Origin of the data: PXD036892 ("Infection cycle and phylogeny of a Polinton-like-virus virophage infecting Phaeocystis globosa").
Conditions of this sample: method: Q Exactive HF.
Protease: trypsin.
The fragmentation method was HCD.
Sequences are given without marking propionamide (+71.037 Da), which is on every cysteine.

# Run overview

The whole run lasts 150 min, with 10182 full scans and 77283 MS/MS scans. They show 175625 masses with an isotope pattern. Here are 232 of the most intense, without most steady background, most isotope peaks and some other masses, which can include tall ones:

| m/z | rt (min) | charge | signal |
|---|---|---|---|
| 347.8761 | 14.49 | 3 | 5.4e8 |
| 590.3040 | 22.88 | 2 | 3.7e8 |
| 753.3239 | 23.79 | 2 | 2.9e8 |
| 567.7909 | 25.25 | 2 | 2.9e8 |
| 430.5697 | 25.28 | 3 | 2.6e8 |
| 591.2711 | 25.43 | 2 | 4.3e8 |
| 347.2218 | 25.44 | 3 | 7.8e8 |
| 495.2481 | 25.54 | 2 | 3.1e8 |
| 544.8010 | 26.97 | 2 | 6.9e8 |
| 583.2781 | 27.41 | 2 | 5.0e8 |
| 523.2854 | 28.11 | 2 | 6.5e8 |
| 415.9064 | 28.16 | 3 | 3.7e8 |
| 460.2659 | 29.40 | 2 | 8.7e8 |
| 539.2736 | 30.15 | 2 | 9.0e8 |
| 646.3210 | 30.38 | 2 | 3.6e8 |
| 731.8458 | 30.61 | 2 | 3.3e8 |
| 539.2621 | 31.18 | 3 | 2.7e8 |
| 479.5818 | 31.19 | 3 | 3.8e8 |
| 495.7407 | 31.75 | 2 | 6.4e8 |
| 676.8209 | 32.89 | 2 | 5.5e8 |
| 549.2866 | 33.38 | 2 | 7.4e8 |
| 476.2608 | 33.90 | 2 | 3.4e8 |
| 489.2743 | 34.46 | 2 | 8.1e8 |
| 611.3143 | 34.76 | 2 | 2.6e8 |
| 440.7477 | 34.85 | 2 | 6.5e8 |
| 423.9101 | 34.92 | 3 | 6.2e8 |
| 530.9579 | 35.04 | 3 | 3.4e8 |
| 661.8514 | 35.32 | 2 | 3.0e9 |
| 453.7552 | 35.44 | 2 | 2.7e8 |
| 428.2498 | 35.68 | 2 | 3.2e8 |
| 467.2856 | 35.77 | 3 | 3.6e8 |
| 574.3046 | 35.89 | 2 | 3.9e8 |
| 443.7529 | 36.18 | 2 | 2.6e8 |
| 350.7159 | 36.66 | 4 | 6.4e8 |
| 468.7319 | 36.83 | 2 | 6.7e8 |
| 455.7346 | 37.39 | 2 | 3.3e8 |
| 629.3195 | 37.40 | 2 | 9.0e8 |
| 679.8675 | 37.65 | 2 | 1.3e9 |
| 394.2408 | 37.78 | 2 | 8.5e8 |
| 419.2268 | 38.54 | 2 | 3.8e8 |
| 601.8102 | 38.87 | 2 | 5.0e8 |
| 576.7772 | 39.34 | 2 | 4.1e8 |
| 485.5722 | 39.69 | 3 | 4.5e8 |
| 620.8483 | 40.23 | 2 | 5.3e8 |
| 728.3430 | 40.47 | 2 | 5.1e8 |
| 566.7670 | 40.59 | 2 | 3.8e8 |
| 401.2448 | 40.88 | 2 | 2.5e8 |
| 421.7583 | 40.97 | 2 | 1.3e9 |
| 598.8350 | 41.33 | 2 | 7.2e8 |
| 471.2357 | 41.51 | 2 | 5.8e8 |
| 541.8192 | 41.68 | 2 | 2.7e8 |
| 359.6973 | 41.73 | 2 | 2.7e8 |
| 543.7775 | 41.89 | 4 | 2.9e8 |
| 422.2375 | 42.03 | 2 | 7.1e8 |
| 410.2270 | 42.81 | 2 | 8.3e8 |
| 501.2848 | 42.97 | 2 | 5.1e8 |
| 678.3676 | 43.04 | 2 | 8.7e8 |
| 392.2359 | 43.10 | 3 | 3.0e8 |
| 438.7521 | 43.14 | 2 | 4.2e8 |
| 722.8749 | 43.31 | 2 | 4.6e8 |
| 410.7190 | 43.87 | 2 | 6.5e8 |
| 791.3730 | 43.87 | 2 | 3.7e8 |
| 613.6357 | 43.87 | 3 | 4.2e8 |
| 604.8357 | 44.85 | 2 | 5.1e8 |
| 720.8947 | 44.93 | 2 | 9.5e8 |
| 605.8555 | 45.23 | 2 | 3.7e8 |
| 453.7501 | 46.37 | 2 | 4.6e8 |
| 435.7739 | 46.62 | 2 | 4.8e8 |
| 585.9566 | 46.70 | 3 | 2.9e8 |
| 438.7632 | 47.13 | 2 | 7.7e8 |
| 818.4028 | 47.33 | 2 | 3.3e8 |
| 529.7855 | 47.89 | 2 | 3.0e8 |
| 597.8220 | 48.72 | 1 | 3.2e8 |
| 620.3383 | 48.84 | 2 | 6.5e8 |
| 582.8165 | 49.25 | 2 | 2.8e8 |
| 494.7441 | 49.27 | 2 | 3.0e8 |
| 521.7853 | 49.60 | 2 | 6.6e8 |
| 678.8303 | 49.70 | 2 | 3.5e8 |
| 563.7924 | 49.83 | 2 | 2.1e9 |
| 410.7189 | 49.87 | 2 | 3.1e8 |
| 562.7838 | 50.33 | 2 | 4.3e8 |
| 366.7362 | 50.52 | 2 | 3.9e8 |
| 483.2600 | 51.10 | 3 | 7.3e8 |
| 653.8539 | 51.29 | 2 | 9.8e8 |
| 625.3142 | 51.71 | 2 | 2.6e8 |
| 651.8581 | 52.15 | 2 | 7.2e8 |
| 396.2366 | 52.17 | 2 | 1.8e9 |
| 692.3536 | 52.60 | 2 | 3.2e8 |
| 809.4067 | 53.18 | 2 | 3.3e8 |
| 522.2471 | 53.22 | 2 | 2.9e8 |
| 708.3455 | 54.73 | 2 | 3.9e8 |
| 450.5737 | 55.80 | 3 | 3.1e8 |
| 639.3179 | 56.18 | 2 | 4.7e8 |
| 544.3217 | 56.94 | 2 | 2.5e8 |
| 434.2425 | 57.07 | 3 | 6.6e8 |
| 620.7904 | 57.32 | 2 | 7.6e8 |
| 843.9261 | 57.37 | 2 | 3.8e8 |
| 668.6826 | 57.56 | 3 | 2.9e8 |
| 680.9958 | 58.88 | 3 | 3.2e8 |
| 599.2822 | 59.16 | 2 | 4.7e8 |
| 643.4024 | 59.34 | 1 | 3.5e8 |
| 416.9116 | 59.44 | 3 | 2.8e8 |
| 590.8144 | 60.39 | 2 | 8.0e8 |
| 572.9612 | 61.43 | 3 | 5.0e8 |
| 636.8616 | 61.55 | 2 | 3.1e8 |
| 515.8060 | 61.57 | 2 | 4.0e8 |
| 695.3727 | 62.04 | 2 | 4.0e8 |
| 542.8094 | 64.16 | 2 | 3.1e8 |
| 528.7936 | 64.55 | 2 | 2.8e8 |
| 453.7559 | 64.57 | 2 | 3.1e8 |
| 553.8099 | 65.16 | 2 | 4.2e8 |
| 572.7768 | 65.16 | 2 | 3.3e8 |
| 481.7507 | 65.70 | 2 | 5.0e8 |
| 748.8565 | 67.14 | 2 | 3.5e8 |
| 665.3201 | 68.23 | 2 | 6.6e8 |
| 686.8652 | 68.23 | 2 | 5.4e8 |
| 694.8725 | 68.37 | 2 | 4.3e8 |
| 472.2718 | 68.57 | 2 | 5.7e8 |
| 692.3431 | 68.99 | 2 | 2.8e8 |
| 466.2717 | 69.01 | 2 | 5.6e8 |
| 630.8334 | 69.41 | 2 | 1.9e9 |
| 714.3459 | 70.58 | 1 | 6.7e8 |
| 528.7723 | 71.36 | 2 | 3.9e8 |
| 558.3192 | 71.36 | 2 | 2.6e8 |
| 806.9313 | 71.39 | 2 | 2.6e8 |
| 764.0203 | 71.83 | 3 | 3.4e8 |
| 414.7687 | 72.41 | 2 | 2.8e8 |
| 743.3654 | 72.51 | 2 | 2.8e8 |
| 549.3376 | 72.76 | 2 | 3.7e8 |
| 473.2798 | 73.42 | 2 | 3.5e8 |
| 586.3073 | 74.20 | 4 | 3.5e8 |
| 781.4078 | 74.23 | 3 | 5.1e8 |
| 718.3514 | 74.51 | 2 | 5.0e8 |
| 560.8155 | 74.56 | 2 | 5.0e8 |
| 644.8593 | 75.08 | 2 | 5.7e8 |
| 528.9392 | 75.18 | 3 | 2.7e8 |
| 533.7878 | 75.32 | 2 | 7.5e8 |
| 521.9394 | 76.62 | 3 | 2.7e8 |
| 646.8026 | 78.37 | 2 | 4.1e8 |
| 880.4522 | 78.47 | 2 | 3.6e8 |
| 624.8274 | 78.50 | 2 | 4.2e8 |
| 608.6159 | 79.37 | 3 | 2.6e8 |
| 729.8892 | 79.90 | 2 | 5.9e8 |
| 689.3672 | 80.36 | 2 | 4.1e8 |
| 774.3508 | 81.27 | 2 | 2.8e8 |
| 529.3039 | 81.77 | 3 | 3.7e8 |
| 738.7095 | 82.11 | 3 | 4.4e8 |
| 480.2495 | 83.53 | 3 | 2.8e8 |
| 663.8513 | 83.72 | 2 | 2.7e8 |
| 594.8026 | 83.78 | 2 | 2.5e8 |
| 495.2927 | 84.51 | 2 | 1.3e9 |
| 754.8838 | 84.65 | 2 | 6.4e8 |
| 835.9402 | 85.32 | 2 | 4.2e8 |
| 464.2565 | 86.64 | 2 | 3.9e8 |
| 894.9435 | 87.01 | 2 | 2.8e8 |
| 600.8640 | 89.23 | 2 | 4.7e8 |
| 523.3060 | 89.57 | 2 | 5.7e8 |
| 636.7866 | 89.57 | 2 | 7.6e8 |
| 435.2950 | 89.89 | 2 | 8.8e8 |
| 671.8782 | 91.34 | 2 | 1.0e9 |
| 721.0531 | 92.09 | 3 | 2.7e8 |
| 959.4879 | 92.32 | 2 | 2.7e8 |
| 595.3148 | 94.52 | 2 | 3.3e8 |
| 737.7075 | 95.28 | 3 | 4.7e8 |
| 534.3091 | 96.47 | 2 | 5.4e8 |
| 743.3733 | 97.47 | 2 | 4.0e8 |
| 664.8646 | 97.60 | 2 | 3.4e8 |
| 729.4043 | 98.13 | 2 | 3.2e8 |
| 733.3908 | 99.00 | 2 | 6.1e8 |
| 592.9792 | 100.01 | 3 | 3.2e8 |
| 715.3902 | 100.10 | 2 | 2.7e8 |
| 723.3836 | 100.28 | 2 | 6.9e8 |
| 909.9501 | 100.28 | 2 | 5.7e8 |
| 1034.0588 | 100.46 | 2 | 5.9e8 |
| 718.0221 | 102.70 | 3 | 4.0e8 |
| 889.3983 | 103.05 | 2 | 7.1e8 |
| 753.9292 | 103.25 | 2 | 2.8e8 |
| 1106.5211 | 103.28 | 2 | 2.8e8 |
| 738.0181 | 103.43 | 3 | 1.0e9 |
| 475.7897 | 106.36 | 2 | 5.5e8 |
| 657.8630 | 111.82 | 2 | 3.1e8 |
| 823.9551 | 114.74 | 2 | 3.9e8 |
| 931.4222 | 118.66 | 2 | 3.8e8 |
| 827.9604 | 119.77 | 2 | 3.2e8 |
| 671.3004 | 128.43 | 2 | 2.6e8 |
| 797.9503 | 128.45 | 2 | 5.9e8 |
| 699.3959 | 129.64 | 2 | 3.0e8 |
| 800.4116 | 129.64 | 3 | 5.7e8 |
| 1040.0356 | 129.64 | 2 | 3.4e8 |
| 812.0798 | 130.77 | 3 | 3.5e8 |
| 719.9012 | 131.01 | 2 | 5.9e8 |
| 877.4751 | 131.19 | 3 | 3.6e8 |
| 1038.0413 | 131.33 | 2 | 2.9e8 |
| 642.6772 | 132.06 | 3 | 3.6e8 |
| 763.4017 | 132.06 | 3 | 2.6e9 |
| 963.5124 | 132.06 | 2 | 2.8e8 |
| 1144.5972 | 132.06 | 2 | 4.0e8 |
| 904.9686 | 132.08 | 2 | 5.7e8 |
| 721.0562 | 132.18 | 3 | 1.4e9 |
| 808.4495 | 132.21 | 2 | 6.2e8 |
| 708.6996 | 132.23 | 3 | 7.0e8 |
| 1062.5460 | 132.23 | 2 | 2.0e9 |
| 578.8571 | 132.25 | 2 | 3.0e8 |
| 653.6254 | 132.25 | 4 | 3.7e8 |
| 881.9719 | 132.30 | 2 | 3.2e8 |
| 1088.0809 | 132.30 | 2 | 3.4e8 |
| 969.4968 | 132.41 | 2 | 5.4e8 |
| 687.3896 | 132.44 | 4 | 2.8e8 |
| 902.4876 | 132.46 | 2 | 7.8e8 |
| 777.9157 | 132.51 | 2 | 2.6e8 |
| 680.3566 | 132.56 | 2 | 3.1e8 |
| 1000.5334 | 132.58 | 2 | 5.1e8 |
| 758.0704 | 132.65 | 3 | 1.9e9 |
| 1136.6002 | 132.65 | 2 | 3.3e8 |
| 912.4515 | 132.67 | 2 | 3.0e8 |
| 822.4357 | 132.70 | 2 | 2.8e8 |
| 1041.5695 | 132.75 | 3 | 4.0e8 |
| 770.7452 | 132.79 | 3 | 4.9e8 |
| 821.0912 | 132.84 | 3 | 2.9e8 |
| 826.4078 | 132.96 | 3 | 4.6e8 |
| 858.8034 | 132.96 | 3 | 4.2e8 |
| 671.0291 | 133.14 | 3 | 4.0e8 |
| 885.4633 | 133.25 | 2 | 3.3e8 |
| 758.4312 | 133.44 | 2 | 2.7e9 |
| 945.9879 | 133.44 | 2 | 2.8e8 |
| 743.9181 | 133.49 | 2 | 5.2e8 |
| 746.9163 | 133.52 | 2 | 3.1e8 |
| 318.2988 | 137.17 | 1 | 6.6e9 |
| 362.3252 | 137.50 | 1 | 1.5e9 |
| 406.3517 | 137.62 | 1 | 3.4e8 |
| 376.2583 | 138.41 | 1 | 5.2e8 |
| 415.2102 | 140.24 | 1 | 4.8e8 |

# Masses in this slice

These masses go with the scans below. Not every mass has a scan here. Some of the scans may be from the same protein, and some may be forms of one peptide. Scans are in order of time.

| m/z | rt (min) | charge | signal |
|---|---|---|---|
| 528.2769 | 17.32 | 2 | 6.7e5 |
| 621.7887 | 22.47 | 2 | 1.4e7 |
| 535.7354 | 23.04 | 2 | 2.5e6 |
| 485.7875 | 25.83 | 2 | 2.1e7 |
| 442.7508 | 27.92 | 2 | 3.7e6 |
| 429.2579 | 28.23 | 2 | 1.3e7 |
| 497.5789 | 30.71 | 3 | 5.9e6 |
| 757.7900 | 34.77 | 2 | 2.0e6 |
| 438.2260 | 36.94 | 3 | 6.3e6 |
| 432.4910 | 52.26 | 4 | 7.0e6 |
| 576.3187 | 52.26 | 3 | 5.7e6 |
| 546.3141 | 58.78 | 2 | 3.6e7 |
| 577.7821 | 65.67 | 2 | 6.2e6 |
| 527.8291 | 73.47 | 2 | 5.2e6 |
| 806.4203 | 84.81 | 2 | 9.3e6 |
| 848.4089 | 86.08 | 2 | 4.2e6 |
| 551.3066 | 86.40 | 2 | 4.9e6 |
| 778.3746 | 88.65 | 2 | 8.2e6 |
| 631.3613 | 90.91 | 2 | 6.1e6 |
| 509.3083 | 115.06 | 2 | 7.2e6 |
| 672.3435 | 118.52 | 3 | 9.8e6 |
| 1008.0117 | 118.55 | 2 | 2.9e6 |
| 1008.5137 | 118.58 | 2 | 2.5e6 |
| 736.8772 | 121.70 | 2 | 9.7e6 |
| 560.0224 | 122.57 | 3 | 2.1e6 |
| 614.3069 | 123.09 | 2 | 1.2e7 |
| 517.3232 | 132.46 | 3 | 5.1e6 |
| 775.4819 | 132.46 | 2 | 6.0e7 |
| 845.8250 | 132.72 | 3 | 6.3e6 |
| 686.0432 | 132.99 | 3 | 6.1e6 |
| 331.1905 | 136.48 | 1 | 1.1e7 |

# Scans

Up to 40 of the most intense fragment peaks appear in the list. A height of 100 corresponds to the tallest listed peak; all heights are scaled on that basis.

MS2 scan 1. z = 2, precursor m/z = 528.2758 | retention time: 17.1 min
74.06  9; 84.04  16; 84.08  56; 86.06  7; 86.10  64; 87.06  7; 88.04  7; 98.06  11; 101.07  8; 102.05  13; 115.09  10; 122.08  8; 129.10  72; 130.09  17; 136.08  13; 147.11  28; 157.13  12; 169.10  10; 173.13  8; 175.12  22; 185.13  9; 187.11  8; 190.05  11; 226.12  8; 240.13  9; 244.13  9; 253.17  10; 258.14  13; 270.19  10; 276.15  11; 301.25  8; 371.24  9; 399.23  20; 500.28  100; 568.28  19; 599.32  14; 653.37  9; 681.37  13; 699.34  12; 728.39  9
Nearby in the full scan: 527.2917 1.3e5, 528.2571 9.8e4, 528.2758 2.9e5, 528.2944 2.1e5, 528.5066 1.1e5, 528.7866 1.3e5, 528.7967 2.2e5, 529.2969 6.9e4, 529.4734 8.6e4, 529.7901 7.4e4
Fragment ions: none made
What it could be: no confident match

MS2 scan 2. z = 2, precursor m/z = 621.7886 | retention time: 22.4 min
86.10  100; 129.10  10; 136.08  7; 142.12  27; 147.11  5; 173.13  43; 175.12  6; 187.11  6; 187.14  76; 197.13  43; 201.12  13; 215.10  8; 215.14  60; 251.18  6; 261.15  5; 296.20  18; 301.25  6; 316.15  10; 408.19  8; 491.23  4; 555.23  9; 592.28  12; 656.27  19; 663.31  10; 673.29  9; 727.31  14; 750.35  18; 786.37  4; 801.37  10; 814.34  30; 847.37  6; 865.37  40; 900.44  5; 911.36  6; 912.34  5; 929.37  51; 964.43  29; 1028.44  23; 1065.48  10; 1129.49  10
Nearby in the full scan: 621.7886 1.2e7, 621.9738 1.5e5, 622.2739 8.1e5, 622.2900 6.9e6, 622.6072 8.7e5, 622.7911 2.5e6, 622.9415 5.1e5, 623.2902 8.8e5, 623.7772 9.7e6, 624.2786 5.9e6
Fragment ions:
y1 +K: 147.11
y2 +N: 261.15
y3 +M[+15.9949]: 408.19
y4 +M[+15.9949]: 555.23
y5 +T: 656.27
y6 +A: 727.31
y7 +S: 814.34
y8 +D: 929.37
y9 +V: 1028.44
y10 +T: 1129.49
b2 +IT: 215.14
y1-H2O: 129.10
y4-CH4SO: 491.23
y5-CH4SO: 592.28
y6-CH4SO: 663.31
y8-CH4SO: 865.37
y8-H2O: 911.36
y8-NH3: 912.34
y9-CH4SO: 964.43
y10-CH4SO: 1065.48
b2-H2O: 197.13
b3-H2O: 296.20
a2: 187.14
TV-CO internal: 173.13
VD-CO internal: 187.11
TV internal: 201.12
VD internal: 215.10
TVD internal: 316.15
imm. L/I: 86.10
What it could be:
* ITVDSATM[+15.9949]M[+15.9949]NK, probability 99%

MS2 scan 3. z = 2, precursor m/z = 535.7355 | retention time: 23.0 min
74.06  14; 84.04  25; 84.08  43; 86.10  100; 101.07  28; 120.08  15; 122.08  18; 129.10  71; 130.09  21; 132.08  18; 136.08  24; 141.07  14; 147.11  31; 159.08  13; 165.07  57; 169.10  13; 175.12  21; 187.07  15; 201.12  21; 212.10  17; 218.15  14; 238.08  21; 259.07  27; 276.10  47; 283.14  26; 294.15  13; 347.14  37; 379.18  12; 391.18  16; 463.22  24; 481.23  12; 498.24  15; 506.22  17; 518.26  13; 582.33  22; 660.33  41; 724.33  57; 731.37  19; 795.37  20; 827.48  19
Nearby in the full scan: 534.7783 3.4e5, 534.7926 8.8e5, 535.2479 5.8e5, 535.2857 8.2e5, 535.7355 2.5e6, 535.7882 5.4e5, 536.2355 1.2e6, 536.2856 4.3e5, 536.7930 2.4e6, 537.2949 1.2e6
Fragment ions:
y1 +K: 147.11
y2 +M[+15.9949]: 294.15
y4 +GF: 498.24
y6 +PE: 724.33
y7 +A: 795.37
b2 +M[+15.9949]Q: 276.10
b3 +A: 347.14
y1-H2O: 129.10
y1-NH3: 130.09
y6-CH4SO: 660.33
y7-CH4SO: 731.37
b2-CH4SO: 212.10
b2-NH3: 259.07
b3-CH4SO: 283.14
imm. E-H2O: 84.04
imm. K-NH3: 84.08
imm. Q: 101.07
imm. F: 120.08
What it could be:
* M[+15.9949]QAPEGFM[+15.9949]K, probability 99%

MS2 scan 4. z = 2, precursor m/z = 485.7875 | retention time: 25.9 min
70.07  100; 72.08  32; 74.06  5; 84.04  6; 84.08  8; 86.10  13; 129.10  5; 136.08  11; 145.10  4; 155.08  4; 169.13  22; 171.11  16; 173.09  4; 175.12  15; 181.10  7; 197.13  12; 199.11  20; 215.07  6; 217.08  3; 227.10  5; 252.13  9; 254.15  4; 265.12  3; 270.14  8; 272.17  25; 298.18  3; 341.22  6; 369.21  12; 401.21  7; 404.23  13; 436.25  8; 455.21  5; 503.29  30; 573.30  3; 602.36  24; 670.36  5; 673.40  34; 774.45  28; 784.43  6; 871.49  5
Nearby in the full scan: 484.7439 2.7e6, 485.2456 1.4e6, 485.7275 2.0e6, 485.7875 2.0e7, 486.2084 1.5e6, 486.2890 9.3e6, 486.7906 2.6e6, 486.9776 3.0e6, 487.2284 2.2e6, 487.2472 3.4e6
Fragment ions:
y1 +R: 175.12
y3 +TQ: 404.23
y4 +V: 503.29
y5 +V: 602.36
y6 +A: 673.40
y7 +T: 774.45
y8 +P: 871.49
y8++: 436.25
b2 +VP: 197.13
b3 +T: 298.18
b4 +A: 369.21
a2: 169.13
a4: 341.22
TA-CO internal: 145.10
TA-H2O internal: 155.08
AV internal: 171.11
TA internal: 173.09
PT-H2O internal: 181.10
PT internal: 199.11
PTA-H2O internal: 252.13
PTA internal: 270.14
imm. P: 70.07
imm. V: 72.08
imm. T: 74.06
imm. Q-NH3: 84.04
What it could be:
* VPTAVVTQR, probability 99%

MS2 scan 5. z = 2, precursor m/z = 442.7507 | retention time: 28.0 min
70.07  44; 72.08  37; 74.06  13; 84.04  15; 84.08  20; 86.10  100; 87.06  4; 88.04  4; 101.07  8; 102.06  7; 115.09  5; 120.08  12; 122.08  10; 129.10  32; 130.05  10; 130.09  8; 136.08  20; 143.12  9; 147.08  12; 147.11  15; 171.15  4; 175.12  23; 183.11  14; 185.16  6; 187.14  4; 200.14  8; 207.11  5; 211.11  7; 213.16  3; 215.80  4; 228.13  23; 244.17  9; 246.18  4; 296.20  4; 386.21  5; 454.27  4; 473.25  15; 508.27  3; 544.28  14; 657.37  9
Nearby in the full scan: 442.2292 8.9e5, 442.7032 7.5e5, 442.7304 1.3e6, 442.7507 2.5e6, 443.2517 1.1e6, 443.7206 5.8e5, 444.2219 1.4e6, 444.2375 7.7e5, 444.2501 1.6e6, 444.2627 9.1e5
Fragment ions:
y1 +R: 175.12
y3 +PN: 386.21
y4 +S: 473.25
y5 +A: 544.28
y6 +L: 657.37
b2 +IN: 228.13
b2-NH3: 211.11
a2: 200.14
imm. P: 70.07
imm. L/I: 86.10
imm. N: 87.06
What it could be:
* INLASPNR, probability 99%

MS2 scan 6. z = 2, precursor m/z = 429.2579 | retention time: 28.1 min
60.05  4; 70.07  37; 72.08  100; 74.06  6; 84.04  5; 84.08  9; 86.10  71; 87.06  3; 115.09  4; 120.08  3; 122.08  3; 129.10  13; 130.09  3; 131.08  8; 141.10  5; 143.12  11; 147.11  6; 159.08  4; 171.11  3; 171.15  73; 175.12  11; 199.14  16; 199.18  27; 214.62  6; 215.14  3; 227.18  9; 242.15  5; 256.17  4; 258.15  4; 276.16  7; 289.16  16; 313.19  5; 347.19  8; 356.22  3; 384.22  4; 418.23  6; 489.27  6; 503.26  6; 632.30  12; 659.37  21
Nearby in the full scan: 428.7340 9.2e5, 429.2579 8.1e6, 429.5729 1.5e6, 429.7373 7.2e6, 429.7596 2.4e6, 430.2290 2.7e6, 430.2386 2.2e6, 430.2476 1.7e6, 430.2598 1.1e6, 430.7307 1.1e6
Fragment ions:
y1 +K: 147.11
y2 +E: 276.16
y3 +A: 347.19
y4 +A: 418.23
y5 +A: 489.27
y7 +GL: 659.37
b2 +VV: 199.14
b3 +G: 256.17
y1-H2O: 129.10
y1-NH3: 130.09
y2-H2O: 258.15
a2: 171.15
GL-CO internal: 143.12
GL internal: 171.11
GLA internal: 242.15
GLAA internal: 313.19
imm. V: 72.08
imm. E-H2O: 84.04
imm. K-NH3: 84.08
imm. L/I: 86.10
What it could be:
* VVGLAAAEK, probability 99%

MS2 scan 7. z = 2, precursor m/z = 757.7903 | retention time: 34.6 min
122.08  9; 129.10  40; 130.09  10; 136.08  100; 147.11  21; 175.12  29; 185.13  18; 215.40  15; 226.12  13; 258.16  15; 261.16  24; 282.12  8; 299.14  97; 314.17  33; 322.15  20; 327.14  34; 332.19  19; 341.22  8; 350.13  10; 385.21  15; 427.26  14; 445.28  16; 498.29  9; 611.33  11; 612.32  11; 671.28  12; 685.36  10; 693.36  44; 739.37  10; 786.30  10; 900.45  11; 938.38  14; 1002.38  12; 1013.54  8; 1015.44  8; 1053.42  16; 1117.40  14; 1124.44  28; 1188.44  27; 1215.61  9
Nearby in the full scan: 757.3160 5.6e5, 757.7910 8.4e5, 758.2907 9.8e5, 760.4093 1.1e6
Fragment ions:
y1 +R: 175.12
y2 +M[+15.9949]: 322.15
y5 +AYD: 671.28
y6 +D: 786.30
y8 +SE: 1002.38
y9 +D: 1117.40
y10 +A: 1188.44
b2 +YY: 327.14
y2-CH4SO: 258.16
y8-CH4SO: 938.38
y10-CH4SO: 1124.44
a2: 299.14
YAD internal: 350.13
imm. Y: 136.08
What it could be:
* YYADSEDAYDM[+15.9949]R, probability 99%

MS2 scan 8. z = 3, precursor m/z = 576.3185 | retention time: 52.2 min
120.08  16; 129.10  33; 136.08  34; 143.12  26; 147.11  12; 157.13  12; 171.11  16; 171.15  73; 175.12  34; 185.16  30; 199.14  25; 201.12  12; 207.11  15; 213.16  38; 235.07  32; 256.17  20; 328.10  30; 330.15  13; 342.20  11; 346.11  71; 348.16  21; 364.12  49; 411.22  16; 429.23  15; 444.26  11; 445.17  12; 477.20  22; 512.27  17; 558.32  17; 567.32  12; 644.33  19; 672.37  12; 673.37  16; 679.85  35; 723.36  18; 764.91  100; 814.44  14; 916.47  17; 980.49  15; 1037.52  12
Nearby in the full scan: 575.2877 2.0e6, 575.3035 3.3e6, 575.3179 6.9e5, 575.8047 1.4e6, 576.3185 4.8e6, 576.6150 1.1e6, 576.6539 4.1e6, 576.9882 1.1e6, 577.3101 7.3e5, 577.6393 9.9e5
Fragment ions:
y1 +R: 175.12
y11++: 644.33
y12++ +A: 679.85
y14++ +GL: 764.91
y15++ +V: 814.44
b2 +VV: 199.14
b3 +G: 256.17
a2: 171.15
What it could be:
* VVGLAAAEKEGELRER, probability 90%

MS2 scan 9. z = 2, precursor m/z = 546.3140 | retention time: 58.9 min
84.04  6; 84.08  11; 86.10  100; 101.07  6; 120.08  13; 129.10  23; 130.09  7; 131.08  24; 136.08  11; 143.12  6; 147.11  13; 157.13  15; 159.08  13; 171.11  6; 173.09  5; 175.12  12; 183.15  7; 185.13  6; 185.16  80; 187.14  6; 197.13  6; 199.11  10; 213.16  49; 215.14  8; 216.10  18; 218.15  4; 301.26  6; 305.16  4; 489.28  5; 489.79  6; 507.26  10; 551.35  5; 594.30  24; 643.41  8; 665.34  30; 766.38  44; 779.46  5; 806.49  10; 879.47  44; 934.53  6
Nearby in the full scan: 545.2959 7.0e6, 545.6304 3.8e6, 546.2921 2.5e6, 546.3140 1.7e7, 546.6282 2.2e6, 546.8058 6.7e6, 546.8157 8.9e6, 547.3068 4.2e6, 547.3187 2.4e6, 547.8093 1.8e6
Fragment ions:
y1 +R: 175.12
y5: 507.26
y6 +S: 594.30
y7 +A: 665.34
y8 +T: 766.38
y9 +L: 879.47
b2 +VI: 213.16
y2-NH3: 305.16
a2: 185.16
AS-CO internal: 131.08
AS internal: 159.08
TA internal: 173.09
LT-CO internal: 187.14
LT-H2O internal: 197.13
LT internal: 215.14
ASG internal: 216.10
imm. L/I: 86.10
imm. F: 120.08
What it could be:
* VILTASGGAFR, probability 95%

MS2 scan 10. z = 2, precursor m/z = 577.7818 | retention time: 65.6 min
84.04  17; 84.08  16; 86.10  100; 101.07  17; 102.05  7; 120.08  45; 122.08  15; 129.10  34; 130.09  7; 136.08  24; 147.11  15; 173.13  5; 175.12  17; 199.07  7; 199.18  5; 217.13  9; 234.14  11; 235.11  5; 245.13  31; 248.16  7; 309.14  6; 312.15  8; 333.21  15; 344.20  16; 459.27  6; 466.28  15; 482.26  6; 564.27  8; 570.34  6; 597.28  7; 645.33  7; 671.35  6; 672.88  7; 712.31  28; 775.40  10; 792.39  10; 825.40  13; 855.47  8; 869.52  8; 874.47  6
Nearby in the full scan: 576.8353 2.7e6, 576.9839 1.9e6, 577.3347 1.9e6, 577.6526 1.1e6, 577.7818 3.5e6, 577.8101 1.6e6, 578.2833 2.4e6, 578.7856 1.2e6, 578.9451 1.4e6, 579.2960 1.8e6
Fragment ions:
y1 +K: 147.11
y2 +T: 248.16
y4 +SF: 482.26
y5 +D: 597.28
y6 +D: 712.31
y7 +I: 825.40
y1-H2O: 129.10
y1-NH3: 130.09
b2-H2O: 199.07
b3-H2O: 312.15
a1: 102.05
SF internal: 235.11
imm. E-H2O: 84.04
imm. K-NH3: 84.08
imm. L/I: 86.10
imm. F: 120.08
What it could be:
* ESLIDDSFTK, probability 99%

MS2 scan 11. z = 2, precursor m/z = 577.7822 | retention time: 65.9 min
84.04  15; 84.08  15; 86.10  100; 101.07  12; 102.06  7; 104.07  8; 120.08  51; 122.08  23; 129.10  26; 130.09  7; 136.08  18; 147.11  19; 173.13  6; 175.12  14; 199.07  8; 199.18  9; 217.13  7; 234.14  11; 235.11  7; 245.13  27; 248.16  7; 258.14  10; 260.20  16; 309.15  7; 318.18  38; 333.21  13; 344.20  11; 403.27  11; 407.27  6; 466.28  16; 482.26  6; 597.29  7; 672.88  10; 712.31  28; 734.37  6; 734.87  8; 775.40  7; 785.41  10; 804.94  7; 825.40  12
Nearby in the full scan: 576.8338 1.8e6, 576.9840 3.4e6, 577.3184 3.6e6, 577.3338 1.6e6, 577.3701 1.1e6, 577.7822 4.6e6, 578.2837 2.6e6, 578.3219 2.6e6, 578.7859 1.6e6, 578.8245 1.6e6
The same precursor as scan 10 and at about the same time. Shared peaks include that scan's y1, y2, y4, y5, y6 and y7.
Fragment ions:
y1 +K: 147.11
y2 +T: 248.16
y4 +SF: 482.26
y5 +D: 597.29
y6 +D: 712.31
y7 +I: 825.40
y1-H2O: 129.10
y1-NH3: 130.09
b2-H2O: 199.07
a1: 102.06
SF internal: 235.11
imm. E-H2O: 84.04
imm. K-NH3: 84.08
imm. L/I: 86.10
imm. F: 120.08
What it could be:
* ESLIDDSFTK, probability 99%

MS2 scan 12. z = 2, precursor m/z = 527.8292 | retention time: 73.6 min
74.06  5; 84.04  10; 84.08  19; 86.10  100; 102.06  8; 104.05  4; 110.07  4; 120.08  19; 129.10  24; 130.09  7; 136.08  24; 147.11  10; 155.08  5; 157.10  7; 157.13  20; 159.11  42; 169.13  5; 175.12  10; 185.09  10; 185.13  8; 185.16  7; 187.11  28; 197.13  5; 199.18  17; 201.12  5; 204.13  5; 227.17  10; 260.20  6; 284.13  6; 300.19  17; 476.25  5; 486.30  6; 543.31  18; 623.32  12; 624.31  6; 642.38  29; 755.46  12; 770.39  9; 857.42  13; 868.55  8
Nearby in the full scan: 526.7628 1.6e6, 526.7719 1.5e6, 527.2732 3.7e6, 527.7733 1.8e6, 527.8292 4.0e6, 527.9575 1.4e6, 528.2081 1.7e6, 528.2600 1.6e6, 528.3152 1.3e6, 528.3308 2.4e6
Fragment ions:
y1 +K: 147.11
y2 +L: 260.20
y4 +PE: 486.30
y5 +G: 543.31
y6 +V: 642.38
y7 +I: 755.46
y8 +I: 868.55
b2 +SV: 187.11
b3 +I: 300.19
y1-H2O: 129.10
y1-NH3: 130.09
a2: 159.11
GP internal: 155.08
VG internal: 157.10
II-CO internal: 199.18
II internal: 227.17
imm. E-H2O: 84.04
imm. K-NH3: 84.08
imm. L/I: 86.10
imm. E: 102.06
What it could be:
* SVIIVGPELK, probability 99%

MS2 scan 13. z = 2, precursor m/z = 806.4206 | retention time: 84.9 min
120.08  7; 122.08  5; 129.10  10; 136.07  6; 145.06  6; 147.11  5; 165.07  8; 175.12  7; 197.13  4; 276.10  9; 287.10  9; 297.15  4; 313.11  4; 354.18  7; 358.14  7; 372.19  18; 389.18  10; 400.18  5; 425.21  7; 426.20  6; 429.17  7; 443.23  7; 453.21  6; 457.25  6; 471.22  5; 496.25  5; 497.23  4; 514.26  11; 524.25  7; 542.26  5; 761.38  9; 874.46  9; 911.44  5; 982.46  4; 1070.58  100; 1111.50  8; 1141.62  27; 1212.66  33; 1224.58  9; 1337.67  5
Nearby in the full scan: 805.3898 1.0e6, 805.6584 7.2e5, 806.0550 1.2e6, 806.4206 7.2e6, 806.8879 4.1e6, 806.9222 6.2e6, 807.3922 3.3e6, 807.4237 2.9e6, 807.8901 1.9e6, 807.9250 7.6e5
Fragment ions:
y1 +R: 175.12
y6: 761.38
y7 +L: 874.46
y9 +PV: 1070.58
y10 +A: 1141.62
y11 +A: 1212.66
y4-NH3: 514.26
a2: 145.06
PV internal: 197.13
What it could be:
* GDRAAAPVLTEENLR, probability 80%

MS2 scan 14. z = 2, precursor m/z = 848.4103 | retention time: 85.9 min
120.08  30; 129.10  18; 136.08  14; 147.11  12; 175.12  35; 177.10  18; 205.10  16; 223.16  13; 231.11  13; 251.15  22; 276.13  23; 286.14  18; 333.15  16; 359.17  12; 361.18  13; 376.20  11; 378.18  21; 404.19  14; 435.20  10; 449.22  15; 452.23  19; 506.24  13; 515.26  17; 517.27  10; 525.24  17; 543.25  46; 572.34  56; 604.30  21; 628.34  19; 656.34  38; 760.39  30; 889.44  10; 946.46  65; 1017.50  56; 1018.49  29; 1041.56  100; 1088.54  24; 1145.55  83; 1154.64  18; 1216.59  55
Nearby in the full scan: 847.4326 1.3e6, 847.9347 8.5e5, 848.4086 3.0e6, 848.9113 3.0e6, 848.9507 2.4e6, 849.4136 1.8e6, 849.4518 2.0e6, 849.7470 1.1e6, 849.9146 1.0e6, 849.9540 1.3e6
Fragment ions:
y1 +R: 175.12
y3 +AD: 361.18
y5 +GV: 517.27
y6 +S: 604.30
y8 +GV: 760.39
y9 +E: 889.44
y10 +G: 946.46
y11 +A: 1017.50
y12 +A: 1088.54
y13 +G: 1145.55
y14 +A: 1216.59
b2 +GF: 205.10
b3 +A: 276.13
b4 +G: 333.15
a2: 177.10
EGV internal: 286.14
imm. F: 120.08
What it could be:
* GFAGFAGAAGEGVSGVADR, probability 99%

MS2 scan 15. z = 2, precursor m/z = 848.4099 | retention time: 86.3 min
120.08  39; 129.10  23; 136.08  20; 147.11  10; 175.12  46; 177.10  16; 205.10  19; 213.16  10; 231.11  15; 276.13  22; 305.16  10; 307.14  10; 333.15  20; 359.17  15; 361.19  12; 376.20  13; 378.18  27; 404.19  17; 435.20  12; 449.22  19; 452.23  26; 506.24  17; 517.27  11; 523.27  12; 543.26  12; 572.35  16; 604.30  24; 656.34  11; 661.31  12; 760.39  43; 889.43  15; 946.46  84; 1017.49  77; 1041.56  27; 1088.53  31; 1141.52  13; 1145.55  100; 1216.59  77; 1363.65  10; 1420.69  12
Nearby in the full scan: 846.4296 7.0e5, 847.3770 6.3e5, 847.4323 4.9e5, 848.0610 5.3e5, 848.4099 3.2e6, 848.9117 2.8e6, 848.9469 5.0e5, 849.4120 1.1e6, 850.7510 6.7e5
The same precursor as scan 14 and at about the same time. Shared peaks include scan 14's y6, y8, y9, y10, y11, y12, y13 and y14.
Fragment ions:
y1 +R: 175.12
y3 +AD: 361.19
y5 +GV: 517.27
y6 +S: 604.30
y8 +GV: 760.39
y9 +E: 889.43
y10 +G: 946.46
y11 +A: 1017.49
y12 +A: 1088.53
y13 +G: 1145.55
y14 +A: 1216.59
y15 +F: 1363.65
y16 +G: 1420.69
b2 +GF: 205.10
b3 +A: 276.13
b4 +G: 333.15
b8-H2O: 661.31
a2: 177.10
a4: 305.16
imm. F: 120.08
What it could be:
* GFAGFAGAAGEGVSGVADR, probability 99%

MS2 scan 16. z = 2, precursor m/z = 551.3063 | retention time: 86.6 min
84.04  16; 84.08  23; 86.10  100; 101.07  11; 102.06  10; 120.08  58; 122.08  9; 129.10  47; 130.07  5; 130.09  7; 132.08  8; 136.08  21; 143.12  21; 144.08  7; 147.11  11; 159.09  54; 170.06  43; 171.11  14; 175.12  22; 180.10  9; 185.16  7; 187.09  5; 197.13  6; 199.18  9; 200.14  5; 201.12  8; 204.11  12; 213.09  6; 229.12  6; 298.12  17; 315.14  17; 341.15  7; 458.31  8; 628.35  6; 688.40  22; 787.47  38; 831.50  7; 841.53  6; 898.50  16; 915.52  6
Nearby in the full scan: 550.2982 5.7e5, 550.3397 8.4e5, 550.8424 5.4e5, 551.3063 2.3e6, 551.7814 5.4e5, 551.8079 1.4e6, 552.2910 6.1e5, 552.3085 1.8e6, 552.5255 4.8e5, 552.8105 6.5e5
Fragment ions:
y1 +R: 175.12
y4 +LAV: 458.31
y6 +TE: 688.40
y7 +V: 787.47
y8 +Q: 915.52
b2 +WQ: 315.14
y8-NH3: 898.50
b2-NH3: 298.12
AV-CO internal: 143.12
AV internal: 171.11
VT internal: 201.12
imm. E-H2O: 84.04
imm. L/I: 86.10
imm. Q: 101.07
imm. E: 102.06
imm. W: 159.09
What it could be:
* WQVTELAVR, probability 99%

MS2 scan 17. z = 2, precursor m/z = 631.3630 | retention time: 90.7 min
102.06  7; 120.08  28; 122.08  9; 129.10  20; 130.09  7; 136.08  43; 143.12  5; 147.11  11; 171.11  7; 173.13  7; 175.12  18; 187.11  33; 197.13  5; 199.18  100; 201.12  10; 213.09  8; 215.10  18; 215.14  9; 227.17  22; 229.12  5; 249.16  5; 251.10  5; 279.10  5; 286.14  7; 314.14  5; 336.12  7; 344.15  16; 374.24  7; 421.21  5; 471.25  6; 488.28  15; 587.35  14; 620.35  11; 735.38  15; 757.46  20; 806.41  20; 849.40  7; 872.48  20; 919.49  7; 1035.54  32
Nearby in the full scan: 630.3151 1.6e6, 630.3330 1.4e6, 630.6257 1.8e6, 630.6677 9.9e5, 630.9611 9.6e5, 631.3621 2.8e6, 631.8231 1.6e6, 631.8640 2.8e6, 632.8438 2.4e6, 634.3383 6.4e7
Fragment ions:
y1 +K: 147.11
y3 +NI: 374.24
y4 +N: 488.28
y5 +V: 587.35
y7 +GL: 757.46
y8 +D: 872.48
y9 +Y: 1035.54
b2 +LI: 227.17
y1-H2O: 129.10
y1-NH3: 130.09
y4-NH3: 471.25
a2: 199.18
GL-CO internal: 143.12
GL internal: 171.11
YD-CO internal: 251.10
YD internal: 279.10
DGL internal: 286.14
YDG internal: 336.12
imm. Y: 136.08
What it could be:
* LIYDGLVNNIK, probability 95%

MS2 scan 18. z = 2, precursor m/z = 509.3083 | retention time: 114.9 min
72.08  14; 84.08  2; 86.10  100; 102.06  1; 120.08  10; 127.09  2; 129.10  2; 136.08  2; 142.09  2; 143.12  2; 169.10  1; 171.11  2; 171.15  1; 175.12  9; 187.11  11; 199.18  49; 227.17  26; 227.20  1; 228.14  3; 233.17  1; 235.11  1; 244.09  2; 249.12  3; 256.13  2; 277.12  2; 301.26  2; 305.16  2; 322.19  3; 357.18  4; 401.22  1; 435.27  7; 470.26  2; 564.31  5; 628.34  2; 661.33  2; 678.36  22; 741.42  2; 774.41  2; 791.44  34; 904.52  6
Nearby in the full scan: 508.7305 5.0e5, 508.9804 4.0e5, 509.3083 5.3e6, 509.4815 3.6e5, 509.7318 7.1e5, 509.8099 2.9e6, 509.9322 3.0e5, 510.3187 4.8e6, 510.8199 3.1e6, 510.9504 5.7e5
Fragment ions:
y1 +R: 175.12
y2 +F: 322.19
y3 +I: 435.27
y4 +E: 564.31
y5 +N: 678.36
y6 +L: 791.44
y7 +L: 904.52
b2 +IL: 227.17
y2-NH3: 305.16
y5-NH3: 661.33
y6-NH3: 774.41
a2: 199.18
LN internal: 228.14
NE internal: 244.09
LNE internal: 357.18
LLNE internal: 470.26
imm. L/I: 86.10
imm. E: 102.06
imm. F: 120.08
What it could be:
* ILLNEIFR, probability 99%

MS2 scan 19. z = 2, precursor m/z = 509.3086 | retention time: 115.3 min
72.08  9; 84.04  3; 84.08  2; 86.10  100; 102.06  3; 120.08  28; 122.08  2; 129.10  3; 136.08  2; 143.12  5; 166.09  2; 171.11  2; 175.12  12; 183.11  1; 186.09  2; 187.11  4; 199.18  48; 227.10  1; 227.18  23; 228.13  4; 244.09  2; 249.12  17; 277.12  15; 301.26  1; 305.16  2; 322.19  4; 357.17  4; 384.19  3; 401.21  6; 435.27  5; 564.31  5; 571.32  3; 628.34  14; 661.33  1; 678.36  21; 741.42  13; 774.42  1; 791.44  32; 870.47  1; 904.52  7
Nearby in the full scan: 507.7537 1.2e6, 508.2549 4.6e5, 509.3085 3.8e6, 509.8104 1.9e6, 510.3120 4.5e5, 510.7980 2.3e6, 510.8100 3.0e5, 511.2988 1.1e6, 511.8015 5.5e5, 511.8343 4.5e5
The same precursor as scan 18 and at about the same time. The peaks in common include that scan's b2, y1, y2, y3, y4, y5, y6 and y7.
Fragment ions:
y1 +R: 175.12
y2 +F: 322.19
y3 +I: 435.27
y4 +E: 564.31
y5 +N: 678.36
y6 +L: 791.44
y7 +L: 904.52
b2 +IL: 227.18
y2-NH3: 305.16
y5-NH3: 661.33
a2: 199.18
LN internal: 228.13
NE internal: 244.09
LNE internal: 357.17
imm. E-H2O: 84.04
imm. L/I: 86.10
imm. E: 102.06
imm. F: 120.08
What it could be:
* ILLNEIFR, probability 99%

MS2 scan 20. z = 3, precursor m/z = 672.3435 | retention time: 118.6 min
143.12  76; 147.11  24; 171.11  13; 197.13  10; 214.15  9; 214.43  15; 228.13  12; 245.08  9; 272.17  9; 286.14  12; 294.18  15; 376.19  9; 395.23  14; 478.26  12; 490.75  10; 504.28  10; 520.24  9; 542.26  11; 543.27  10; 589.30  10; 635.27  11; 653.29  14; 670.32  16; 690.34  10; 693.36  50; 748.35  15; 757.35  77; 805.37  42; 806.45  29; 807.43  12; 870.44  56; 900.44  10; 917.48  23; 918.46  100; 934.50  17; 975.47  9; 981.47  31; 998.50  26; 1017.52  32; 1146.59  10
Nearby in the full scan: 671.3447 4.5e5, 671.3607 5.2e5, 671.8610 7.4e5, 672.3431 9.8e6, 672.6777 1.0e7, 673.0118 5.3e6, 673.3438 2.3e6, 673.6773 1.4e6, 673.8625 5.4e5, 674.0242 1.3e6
Fragment ions:
y1 +K: 147.11
y2 +F: 294.18
y3 +T: 395.23
y4 +M[+15.9949]: 542.26
y5 +Q: 670.32
y6 +S: 757.35
y7 +L: 870.44
y8 +Q: 998.50
b2 +GI: 171.11
b3 +D: 286.14
b5 +EK: 543.27
b6 +F: 690.34
b7 +D: 805.37
b8 +L: 918.46
b9 +V: 1017.52
y4-CH4SO: 478.26
y5-NH3: 653.29
y6-CH4SO: 693.36
y7-CH4SO: 806.45
y8-CH4SO: 934.50
y8-NH3: 981.47
y8-H2O++: 490.75
b8-H2O: 900.44
a2: 143.12
VQ internal: 228.13
DE internal: 245.08
FDL internal: 376.19
KFDL internal: 504.28
DEKF internal: 520.24
What it could be:
* GIDEKFDLVQLSQM[+15.9949]TFK, probability 99%

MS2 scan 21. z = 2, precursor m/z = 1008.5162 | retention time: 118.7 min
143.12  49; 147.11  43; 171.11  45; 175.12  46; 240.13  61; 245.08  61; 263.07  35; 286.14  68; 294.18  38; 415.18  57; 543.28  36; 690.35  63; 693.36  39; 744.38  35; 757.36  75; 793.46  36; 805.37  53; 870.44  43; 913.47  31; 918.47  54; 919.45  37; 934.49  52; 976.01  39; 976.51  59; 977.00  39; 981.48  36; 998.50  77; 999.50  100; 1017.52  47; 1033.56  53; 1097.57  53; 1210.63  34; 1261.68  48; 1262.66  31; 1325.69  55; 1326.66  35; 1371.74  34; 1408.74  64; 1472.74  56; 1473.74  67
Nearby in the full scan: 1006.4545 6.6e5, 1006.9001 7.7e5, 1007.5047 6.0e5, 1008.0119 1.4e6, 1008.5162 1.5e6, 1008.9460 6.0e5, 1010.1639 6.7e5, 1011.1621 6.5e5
Fragment ions:
y1 +K: 147.11
y2 +F: 294.18
y6: 757.36
y7 +L: 870.44
y8 +Q: 998.50
y9 +V: 1097.57
y10 +L: 1210.63
y11 +D: 1325.69
y12 +F: 1472.74
b2 +GI: 171.11
b3 +D: 286.14
b4 +E: 415.18
b5 +K: 543.28
b6 +F: 690.35
b7 +D: 805.37
b8 +L: 918.47
b9 +V: 1017.52
b13: 1473.74
y6-CH4SO: 693.36
y8-CH4SO: 934.49
y8-NH3: 981.48
y9-CH4SO: 1033.56
y11-CH4SO: 1261.68
y12-CH4SO: 1408.74
a2: 143.12
prec-CH4SO++: 976.01
prec-NH3++: 999.50
DE internal: 245.08
prec-CH4SO++ iso1: 976.51
What it could be:
* GIDEKFDLVQLSQM[+15.9949]TFK isolated at M+1, probability 99%

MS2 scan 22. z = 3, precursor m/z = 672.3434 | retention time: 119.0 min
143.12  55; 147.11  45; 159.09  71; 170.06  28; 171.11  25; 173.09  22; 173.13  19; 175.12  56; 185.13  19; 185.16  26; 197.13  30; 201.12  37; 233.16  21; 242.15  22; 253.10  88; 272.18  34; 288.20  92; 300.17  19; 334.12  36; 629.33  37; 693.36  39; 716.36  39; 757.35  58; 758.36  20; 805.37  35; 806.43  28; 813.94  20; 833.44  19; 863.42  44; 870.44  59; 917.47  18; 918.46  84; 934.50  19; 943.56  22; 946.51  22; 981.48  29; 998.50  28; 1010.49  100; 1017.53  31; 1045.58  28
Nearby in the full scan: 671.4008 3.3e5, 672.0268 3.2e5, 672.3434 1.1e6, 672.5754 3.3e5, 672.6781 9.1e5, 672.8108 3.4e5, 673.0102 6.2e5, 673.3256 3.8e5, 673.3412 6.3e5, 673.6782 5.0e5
Same precursor as scan 20 and at about the same time. Shared peaks include that scan's b2, b7, b8, b9, y1, y6, y7 and y8.
Fragment ions:
y1 +K: 147.11
y6: 757.35
y7 +L: 870.44
y8 +Q: 998.50
b2 +GI: 171.11
b7: 805.37
b8 +L: 918.46
b9 +V: 1017.53
y6-CH4SO: 693.36
y8-CH4SO: 934.50
y8-NH3: 981.48
a2: 143.12
What it could be:
* GIDEKFDLVQLSQM[+15.9949]TFK, probability 90%

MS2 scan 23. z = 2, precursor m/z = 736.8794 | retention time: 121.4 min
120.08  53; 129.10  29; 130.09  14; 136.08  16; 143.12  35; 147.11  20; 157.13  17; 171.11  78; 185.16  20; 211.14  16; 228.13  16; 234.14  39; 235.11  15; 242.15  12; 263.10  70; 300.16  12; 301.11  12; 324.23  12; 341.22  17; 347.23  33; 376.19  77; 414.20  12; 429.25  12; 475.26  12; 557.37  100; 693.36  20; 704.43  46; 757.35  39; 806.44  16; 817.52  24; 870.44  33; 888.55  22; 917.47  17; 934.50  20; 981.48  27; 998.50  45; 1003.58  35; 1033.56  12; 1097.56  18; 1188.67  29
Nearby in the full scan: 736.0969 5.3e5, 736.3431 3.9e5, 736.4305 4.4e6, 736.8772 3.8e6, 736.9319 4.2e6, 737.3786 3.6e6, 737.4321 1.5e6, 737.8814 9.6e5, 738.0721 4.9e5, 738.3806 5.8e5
Compared with scan 22, this peptide measures about 542.26 Da lighter. The peaks in common include scan 22's y1, y6, y7 and y8. Moved by the same mass: that scan's b9 to 475.26 (b4 here).
Fragment ions:
y1 +K: 147.11
y6: 757.35
y7 +L: 870.44
y8 +Q: 998.50
y9 +V: 1097.56
b2 +FD: 263.10
b3 +L: 376.19
b4 +V: 475.26
y1-H2O: 129.10
y1-NH3: 130.09
y6-CH4SO: 693.36
y7-CH4SO: 806.44
y8-CH4SO: 934.50
y8-NH3: 981.48
a2: 235.11
LVQ internal: 341.22
imm. F: 120.08
What it could be:
* FDLVQLSQM[+15.9949]TFK, probability 99%

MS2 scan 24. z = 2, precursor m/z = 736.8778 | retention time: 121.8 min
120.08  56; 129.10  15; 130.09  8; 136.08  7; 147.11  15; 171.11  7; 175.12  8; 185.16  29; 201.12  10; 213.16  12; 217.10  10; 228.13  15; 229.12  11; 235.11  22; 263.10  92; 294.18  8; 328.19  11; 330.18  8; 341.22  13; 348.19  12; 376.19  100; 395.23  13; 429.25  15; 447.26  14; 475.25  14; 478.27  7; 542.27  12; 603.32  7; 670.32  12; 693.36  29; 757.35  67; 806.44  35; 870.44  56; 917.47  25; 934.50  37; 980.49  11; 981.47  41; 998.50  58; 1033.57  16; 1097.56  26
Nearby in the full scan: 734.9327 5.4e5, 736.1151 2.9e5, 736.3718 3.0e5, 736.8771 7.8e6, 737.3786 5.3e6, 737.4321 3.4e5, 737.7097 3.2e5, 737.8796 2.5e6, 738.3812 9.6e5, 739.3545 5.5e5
The same precursor as scan 23 and at about the same time. Shared peaks include scan 23's b2, b3, b4, y1, y6, y7, y8 and y9.
Fragment ions:
y1 +K: 147.11
y2 +F: 294.18
y3 +T: 395.23
y4 +M[+15.9949]: 542.27
y5 +Q: 670.32
y6 +S: 757.35
y7 +L: 870.44
y8 +Q: 998.50
y9 +V: 1097.56
b2 +FD: 263.10
b3 +L: 376.19
b4 +V: 475.25
b5 +Q: 603.32
y1-H2O: 129.10
y1-NH3: 130.09
y4-CH4SO: 478.27
y6-CH4SO: 693.36
y7-CH4SO: 806.44
y8-CH4SO: 934.50
y8-H2O: 980.49
y8-NH3: 981.47
y9-CH4SO: 1033.57
a2: 235.11
a3: 348.19
a4: 447.26
LV-CO internal: 185.16
LS internal: 201.12
LV internal: 213.16
VQ internal: 228.13
DL internal: 229.12
DLV internal: 328.19
LVQ internal: 341.22
imm. F: 120.08
What it could be:
* FDLVQLSQM[+15.9949]TFK, probability 99%

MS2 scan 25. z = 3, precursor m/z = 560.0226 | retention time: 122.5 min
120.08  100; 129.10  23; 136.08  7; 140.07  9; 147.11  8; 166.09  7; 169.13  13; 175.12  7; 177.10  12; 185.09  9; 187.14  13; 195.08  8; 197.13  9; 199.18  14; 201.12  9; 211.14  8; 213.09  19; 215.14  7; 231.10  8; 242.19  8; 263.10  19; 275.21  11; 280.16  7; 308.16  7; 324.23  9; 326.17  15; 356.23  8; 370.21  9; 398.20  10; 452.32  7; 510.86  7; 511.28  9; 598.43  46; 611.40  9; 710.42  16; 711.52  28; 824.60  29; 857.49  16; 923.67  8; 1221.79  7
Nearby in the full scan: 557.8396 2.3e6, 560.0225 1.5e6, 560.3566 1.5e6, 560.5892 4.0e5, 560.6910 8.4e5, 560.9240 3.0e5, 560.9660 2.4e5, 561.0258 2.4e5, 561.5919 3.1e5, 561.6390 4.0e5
Fragment ions:
y1 +K: 147.11
y2 +K: 275.21
y5 +PLL: 598.43
y6 +L: 711.52
y7 +I: 824.60
y8 +V: 923.67
y9++ +P: 510.86
y12 +SGG: 1221.79
y12++: 611.40
b2 +ET: 231.10
y1-H2O: 129.10
b2-H2O: 213.09
b3-H2O: 326.17
ILP internal: 324.23
PLLK internal: 452.32
What it could be:
* ETLISGGPVILPLLKK, probability 99%

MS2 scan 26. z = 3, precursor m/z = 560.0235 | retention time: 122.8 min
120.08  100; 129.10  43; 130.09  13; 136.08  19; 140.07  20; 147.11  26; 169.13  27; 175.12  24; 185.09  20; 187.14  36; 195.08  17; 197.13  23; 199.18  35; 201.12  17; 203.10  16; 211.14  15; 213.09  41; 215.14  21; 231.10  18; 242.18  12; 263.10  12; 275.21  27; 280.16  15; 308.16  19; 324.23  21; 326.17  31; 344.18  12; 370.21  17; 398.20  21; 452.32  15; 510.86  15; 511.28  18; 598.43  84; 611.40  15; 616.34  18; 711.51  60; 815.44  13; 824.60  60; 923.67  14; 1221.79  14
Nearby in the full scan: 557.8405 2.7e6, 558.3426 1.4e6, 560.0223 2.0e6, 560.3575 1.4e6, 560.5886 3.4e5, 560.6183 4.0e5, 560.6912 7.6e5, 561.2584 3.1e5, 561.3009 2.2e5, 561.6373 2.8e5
The same precursor as scan 25 and at about the same time. The peaks in common include scan 25's y2, y5, y6, y7, y8, y9++, y12 and y12++.
Fragment ions:
y1 +K: 147.11
y2 +K: 275.21
y5 +PLL: 598.43
y6 +L: 711.51
y7 +I: 824.60
y8 +V: 923.67
y9++ +P: 510.86
y12 +SGG: 1221.79
y12++: 611.40
b2 +ET: 231.10
b3 +L: 344.18
y1-H2O: 129.10
y1-NH3: 130.09
b2-H2O: 213.09
b3-H2O: 326.17
a2: 203.10
PV-CO internal: 169.13
TL-CO internal: 187.14
PV internal: 197.13
IS internal: 201.12
LP internal: 211.14
TL internal: 215.14
LK internal: 242.18
ILP internal: 324.23
PLLK internal: 452.32
What it could be:
* ETLISGGPVILPLLKK, probability 99%

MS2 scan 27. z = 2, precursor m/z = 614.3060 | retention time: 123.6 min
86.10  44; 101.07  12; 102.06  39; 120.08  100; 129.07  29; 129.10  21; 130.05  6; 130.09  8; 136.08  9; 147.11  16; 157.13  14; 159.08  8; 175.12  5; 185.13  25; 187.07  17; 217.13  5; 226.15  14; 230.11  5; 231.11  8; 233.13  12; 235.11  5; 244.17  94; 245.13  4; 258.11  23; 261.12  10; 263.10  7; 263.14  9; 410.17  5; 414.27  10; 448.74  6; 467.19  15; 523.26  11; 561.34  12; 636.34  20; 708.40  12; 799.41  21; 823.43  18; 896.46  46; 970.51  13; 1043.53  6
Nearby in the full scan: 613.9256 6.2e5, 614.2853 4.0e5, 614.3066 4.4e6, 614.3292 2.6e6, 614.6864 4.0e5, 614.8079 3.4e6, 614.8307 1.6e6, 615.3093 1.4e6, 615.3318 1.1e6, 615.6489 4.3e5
Fragment ions:
y1 +K: 147.11
y2 +P: 244.17
y4 +GI: 414.27
y5 +F: 561.34
y6 +F: 708.40
y7 +D: 823.43
y8 +F: 970.51
b2 +AG: 129.07
b3 +E: 258.11
y1-H2O: 129.10
y1-NH3: 130.09
y2-H2O: 226.15
a2: 101.07
a3: 230.11
GE-CO internal: 159.08
GE internal: 187.07
FD-CO internal: 235.11
FD internal: 263.10
FDF internal: 410.17
DFFG internal: 467.19
imm. L/I: 86.10
imm. E: 102.06
imm. F: 120.08
What it could be:
* AGEFDFFGIPK, probability 99%

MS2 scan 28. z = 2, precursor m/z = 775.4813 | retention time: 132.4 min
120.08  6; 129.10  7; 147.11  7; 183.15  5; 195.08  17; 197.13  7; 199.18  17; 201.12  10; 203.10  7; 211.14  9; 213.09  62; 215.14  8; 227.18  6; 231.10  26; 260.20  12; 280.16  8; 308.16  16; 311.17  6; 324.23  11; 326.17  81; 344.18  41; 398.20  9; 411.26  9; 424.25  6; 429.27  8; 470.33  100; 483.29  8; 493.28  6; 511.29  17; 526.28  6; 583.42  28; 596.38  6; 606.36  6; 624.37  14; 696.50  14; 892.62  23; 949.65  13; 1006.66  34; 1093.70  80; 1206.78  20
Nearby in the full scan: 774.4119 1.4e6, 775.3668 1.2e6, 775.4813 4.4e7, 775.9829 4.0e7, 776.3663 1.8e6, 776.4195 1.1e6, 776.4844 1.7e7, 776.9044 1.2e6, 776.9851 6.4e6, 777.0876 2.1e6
Against scan 25, the neutral mass is about 128.10 Da lighter. Shared peaks include that scan's b2 and y1. Moved by the same mass: that scan's y5 to 470.33 (y4 here), y6 to 583.42 (y5 here), y7 to 696.50 (y6 here), y12 to 1093.70 (y11 here).
Fragment ions:
y1 +K: 147.11
y2 +L: 260.20
y4 +PL: 470.33
y5 +L: 583.42
y6 +I: 696.50
y8 +PV: 892.62
y9 +G: 949.65
y10 +G: 1006.66
y11 +S: 1093.70
y12 +I: 1206.78
b2 +ET: 231.10
b3 +L: 344.18
y1-H2O: 129.10
b2-H2O: 213.09
b3-H2O: 326.17
b5-H2O: 526.28
a2: 203.10
LP-CO internal: 183.15
PV internal: 197.13
LI-CO internal: 199.18
IS internal: 201.12
LP internal: 211.14
TL internal: 215.14
LI internal: 227.18
GGPV internal: 311.17
ILP internal: 324.23
What it could be:
* ETLISGGPVILPLLK, probability 99%

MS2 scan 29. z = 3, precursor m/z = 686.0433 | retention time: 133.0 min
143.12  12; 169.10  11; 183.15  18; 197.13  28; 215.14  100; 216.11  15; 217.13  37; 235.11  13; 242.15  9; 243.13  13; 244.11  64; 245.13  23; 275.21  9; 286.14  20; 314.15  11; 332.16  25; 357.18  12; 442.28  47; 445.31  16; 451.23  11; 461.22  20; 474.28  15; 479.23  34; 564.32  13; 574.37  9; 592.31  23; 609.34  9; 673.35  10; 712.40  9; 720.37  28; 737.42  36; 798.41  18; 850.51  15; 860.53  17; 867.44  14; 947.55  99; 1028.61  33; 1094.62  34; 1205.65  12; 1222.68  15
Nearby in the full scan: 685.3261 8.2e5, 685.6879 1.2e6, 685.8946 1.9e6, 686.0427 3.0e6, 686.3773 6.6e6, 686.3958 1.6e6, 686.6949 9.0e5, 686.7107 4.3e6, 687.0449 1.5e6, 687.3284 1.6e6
Fragment ions:
y2 +KK: 275.21
y4 +GL: 445.31
y6 +YE: 737.42
y7 +I: 850.51
y8 +P: 947.55
y8++: 474.28
y9 +F: 1094.62
y10 +Q: 1222.68
b2 +EI: 243.13
y10-NH3: 1205.65
a2: 215.14
PFS-H2O internal: 314.15
PFS internal: 332.16
PFSF internal: 479.23
PFSFI internal: 592.31
PIYEGL internal: 673.35
PFSFIQ internal: 720.37
What it could be:
* EIPFSFIQFPIYEGLKK, probability 99%

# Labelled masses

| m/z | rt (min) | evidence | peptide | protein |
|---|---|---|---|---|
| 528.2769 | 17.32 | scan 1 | unassigned | - |
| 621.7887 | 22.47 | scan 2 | ITVDSATM[+15.9949]M[+15.9949]NK | 1-deoxy-D-xylulose 5-phosphate reductoisomerase, apicoplastic (A0A7S0I114) |
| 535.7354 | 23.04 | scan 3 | M[+15.9949]QAPEGFM[+15.9949]K | Mitochondrial carrier protein (A0A7S0I611) |
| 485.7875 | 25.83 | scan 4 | VPTAVVTQR | Mitochondrial carrier protein (A0A7S0I611) |
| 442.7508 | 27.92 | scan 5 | INLASPNR | rpoC1 |
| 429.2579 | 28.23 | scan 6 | VVGLAAAEK | 1-deoxy-D-xylulose 5-phosphate reductoisomerase, apicoplastic (A0A7S0I114) |
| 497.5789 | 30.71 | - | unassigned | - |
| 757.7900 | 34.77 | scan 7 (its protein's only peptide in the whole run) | YYADSEDAYDM[+15.9949]R | N-acetyltransferase domain-containing protein (A0A7S0EX35) (rests on one peptide) |
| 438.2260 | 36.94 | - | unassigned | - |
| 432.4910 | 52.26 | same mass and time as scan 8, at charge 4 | VVGLAAAEKEGELRER | 1-deoxy-D-xylulose 5-phosphate reductoisomerase, apicoplastic (A0A7S0I114) |
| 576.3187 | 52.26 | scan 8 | VVGLAAAEKEGELRER | 1-deoxy-D-xylulose 5-phosphate reductoisomerase, apicoplastic (A0A7S0I114) |
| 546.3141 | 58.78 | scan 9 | VILTASGGAFR | 1-deoxy-D-xylulose 5-phosphate reductoisomerase, apicoplastic (A0A7S0I114) |
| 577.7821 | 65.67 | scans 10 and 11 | ESLIDDSFTK | rpoC1 |
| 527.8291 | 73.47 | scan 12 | SVIIVGPELK | rpoC1 |
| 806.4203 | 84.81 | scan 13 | GDRAAAPVLTEENLR (uncertain) | 1-deoxy-D-xylulose 5-phosphate reductoisomerase, apicoplastic (A0A7S0I114), if the peptide is right |
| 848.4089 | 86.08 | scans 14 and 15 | GFAGFAGAAGEGVSGVADR | Tim44-like domain-containing protein (A0A7S0HDP5) |
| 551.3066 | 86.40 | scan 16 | WQVTELAVR | Tim44-like domain-containing protein (A0A7S0HDP5) |
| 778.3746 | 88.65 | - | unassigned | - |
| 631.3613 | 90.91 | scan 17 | LIYDGLVNNIK | rpoC1 |
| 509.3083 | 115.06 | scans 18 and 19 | ILLNEIFR | rpoC1 |
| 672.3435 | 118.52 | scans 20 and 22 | GIDEKFDLVQLSQM[+15.9949]TFK | 1-deoxy-D-xylulose 5-phosphate reductoisomerase, apicoplastic (A0A7S0I114) |
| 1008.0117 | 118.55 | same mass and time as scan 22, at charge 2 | GIDEKFDLVQLSQM[+15.9949]TFK | 1-deoxy-D-xylulose 5-phosphate reductoisomerase, apicoplastic (A0A7S0I114) |
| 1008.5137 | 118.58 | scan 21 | GIDEKFDLVQLSQM[+15.9949]TFK isolated at M+1 | 1-deoxy-D-xylulose 5-phosphate reductoisomerase, apicoplastic (A0A7S0I114) |
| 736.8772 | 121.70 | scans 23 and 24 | FDLVQLSQM[+15.9949]TFK | 1-deoxy-D-xylulose 5-phosphate reductoisomerase, apicoplastic (A0A7S0I114) |
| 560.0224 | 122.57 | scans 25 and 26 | ETLISGGPVILPLLKK | 1-deoxy-D-xylulose 5-phosphate reductoisomerase, apicoplastic (A0A7S0I114) |
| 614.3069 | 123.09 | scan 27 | AGEFDFFGIPK | 1-deoxy-D-xylulose 5-phosphate reductoisomerase, apicoplastic (A0A7S0I114) |
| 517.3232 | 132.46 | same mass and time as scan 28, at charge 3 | ETLISGGPVILPLLK | 1-deoxy-D-xylulose 5-phosphate reductoisomerase, apicoplastic (A0A7S0I114) |
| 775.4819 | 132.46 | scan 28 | ETLISGGPVILPLLK | 1-deoxy-D-xylulose 5-phosphate reductoisomerase, apicoplastic (A0A7S0I114) |
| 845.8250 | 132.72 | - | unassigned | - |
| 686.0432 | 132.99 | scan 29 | EIPFSFIQFPIYEGLKK | Mitochondrial carrier protein (A0A7S0I611) |
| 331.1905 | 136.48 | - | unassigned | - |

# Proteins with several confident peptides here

- Scans 2, 6, 8, 9, 20, 21, 22, 23, 24, 25, 26, 27 and 28: 9 peptides of 1-deoxy-D-xylulose 5-phosphate reductoisomerase, apicoplastic (PANT1444_LOCUS19173, A0A7S0I114, Phaeocystis antarctica). These scans cover residues 254-269, 328-343, 373-383, 417-427, 496-512 and 552-562 of its 609 residues. Scan 13 may belong here too.
- Scans 3, 4 and 29: 3 peptides of Mitochondrial carrier protein (PANT1444_LOCUS21626, A0A7S0I611, Phaeocystis antarctica). These scans cover residues 43-51, 116-124 and 160-176 of its 292 residues.
- Scans 5, 10, 11, 12, 17, 18 and 19: 5 peptides of DNA-directed RNA polymerase subunit beta' (rpoC1, A0A891ZN30, Phaeocystis globosa). These scans cover residues 10-17, 352-361, 384-394, 584-593 and 602-609 of its 609 residues.
- Scans 14, 15 and 16: 2 peptides of Tim44-like domain-containing protein (PANT1444_LOCUS4196, A0A7S0HDP5, Phaeocystis antarctica). These scans cover residues 120-138 and 291-299 of its 305 residues.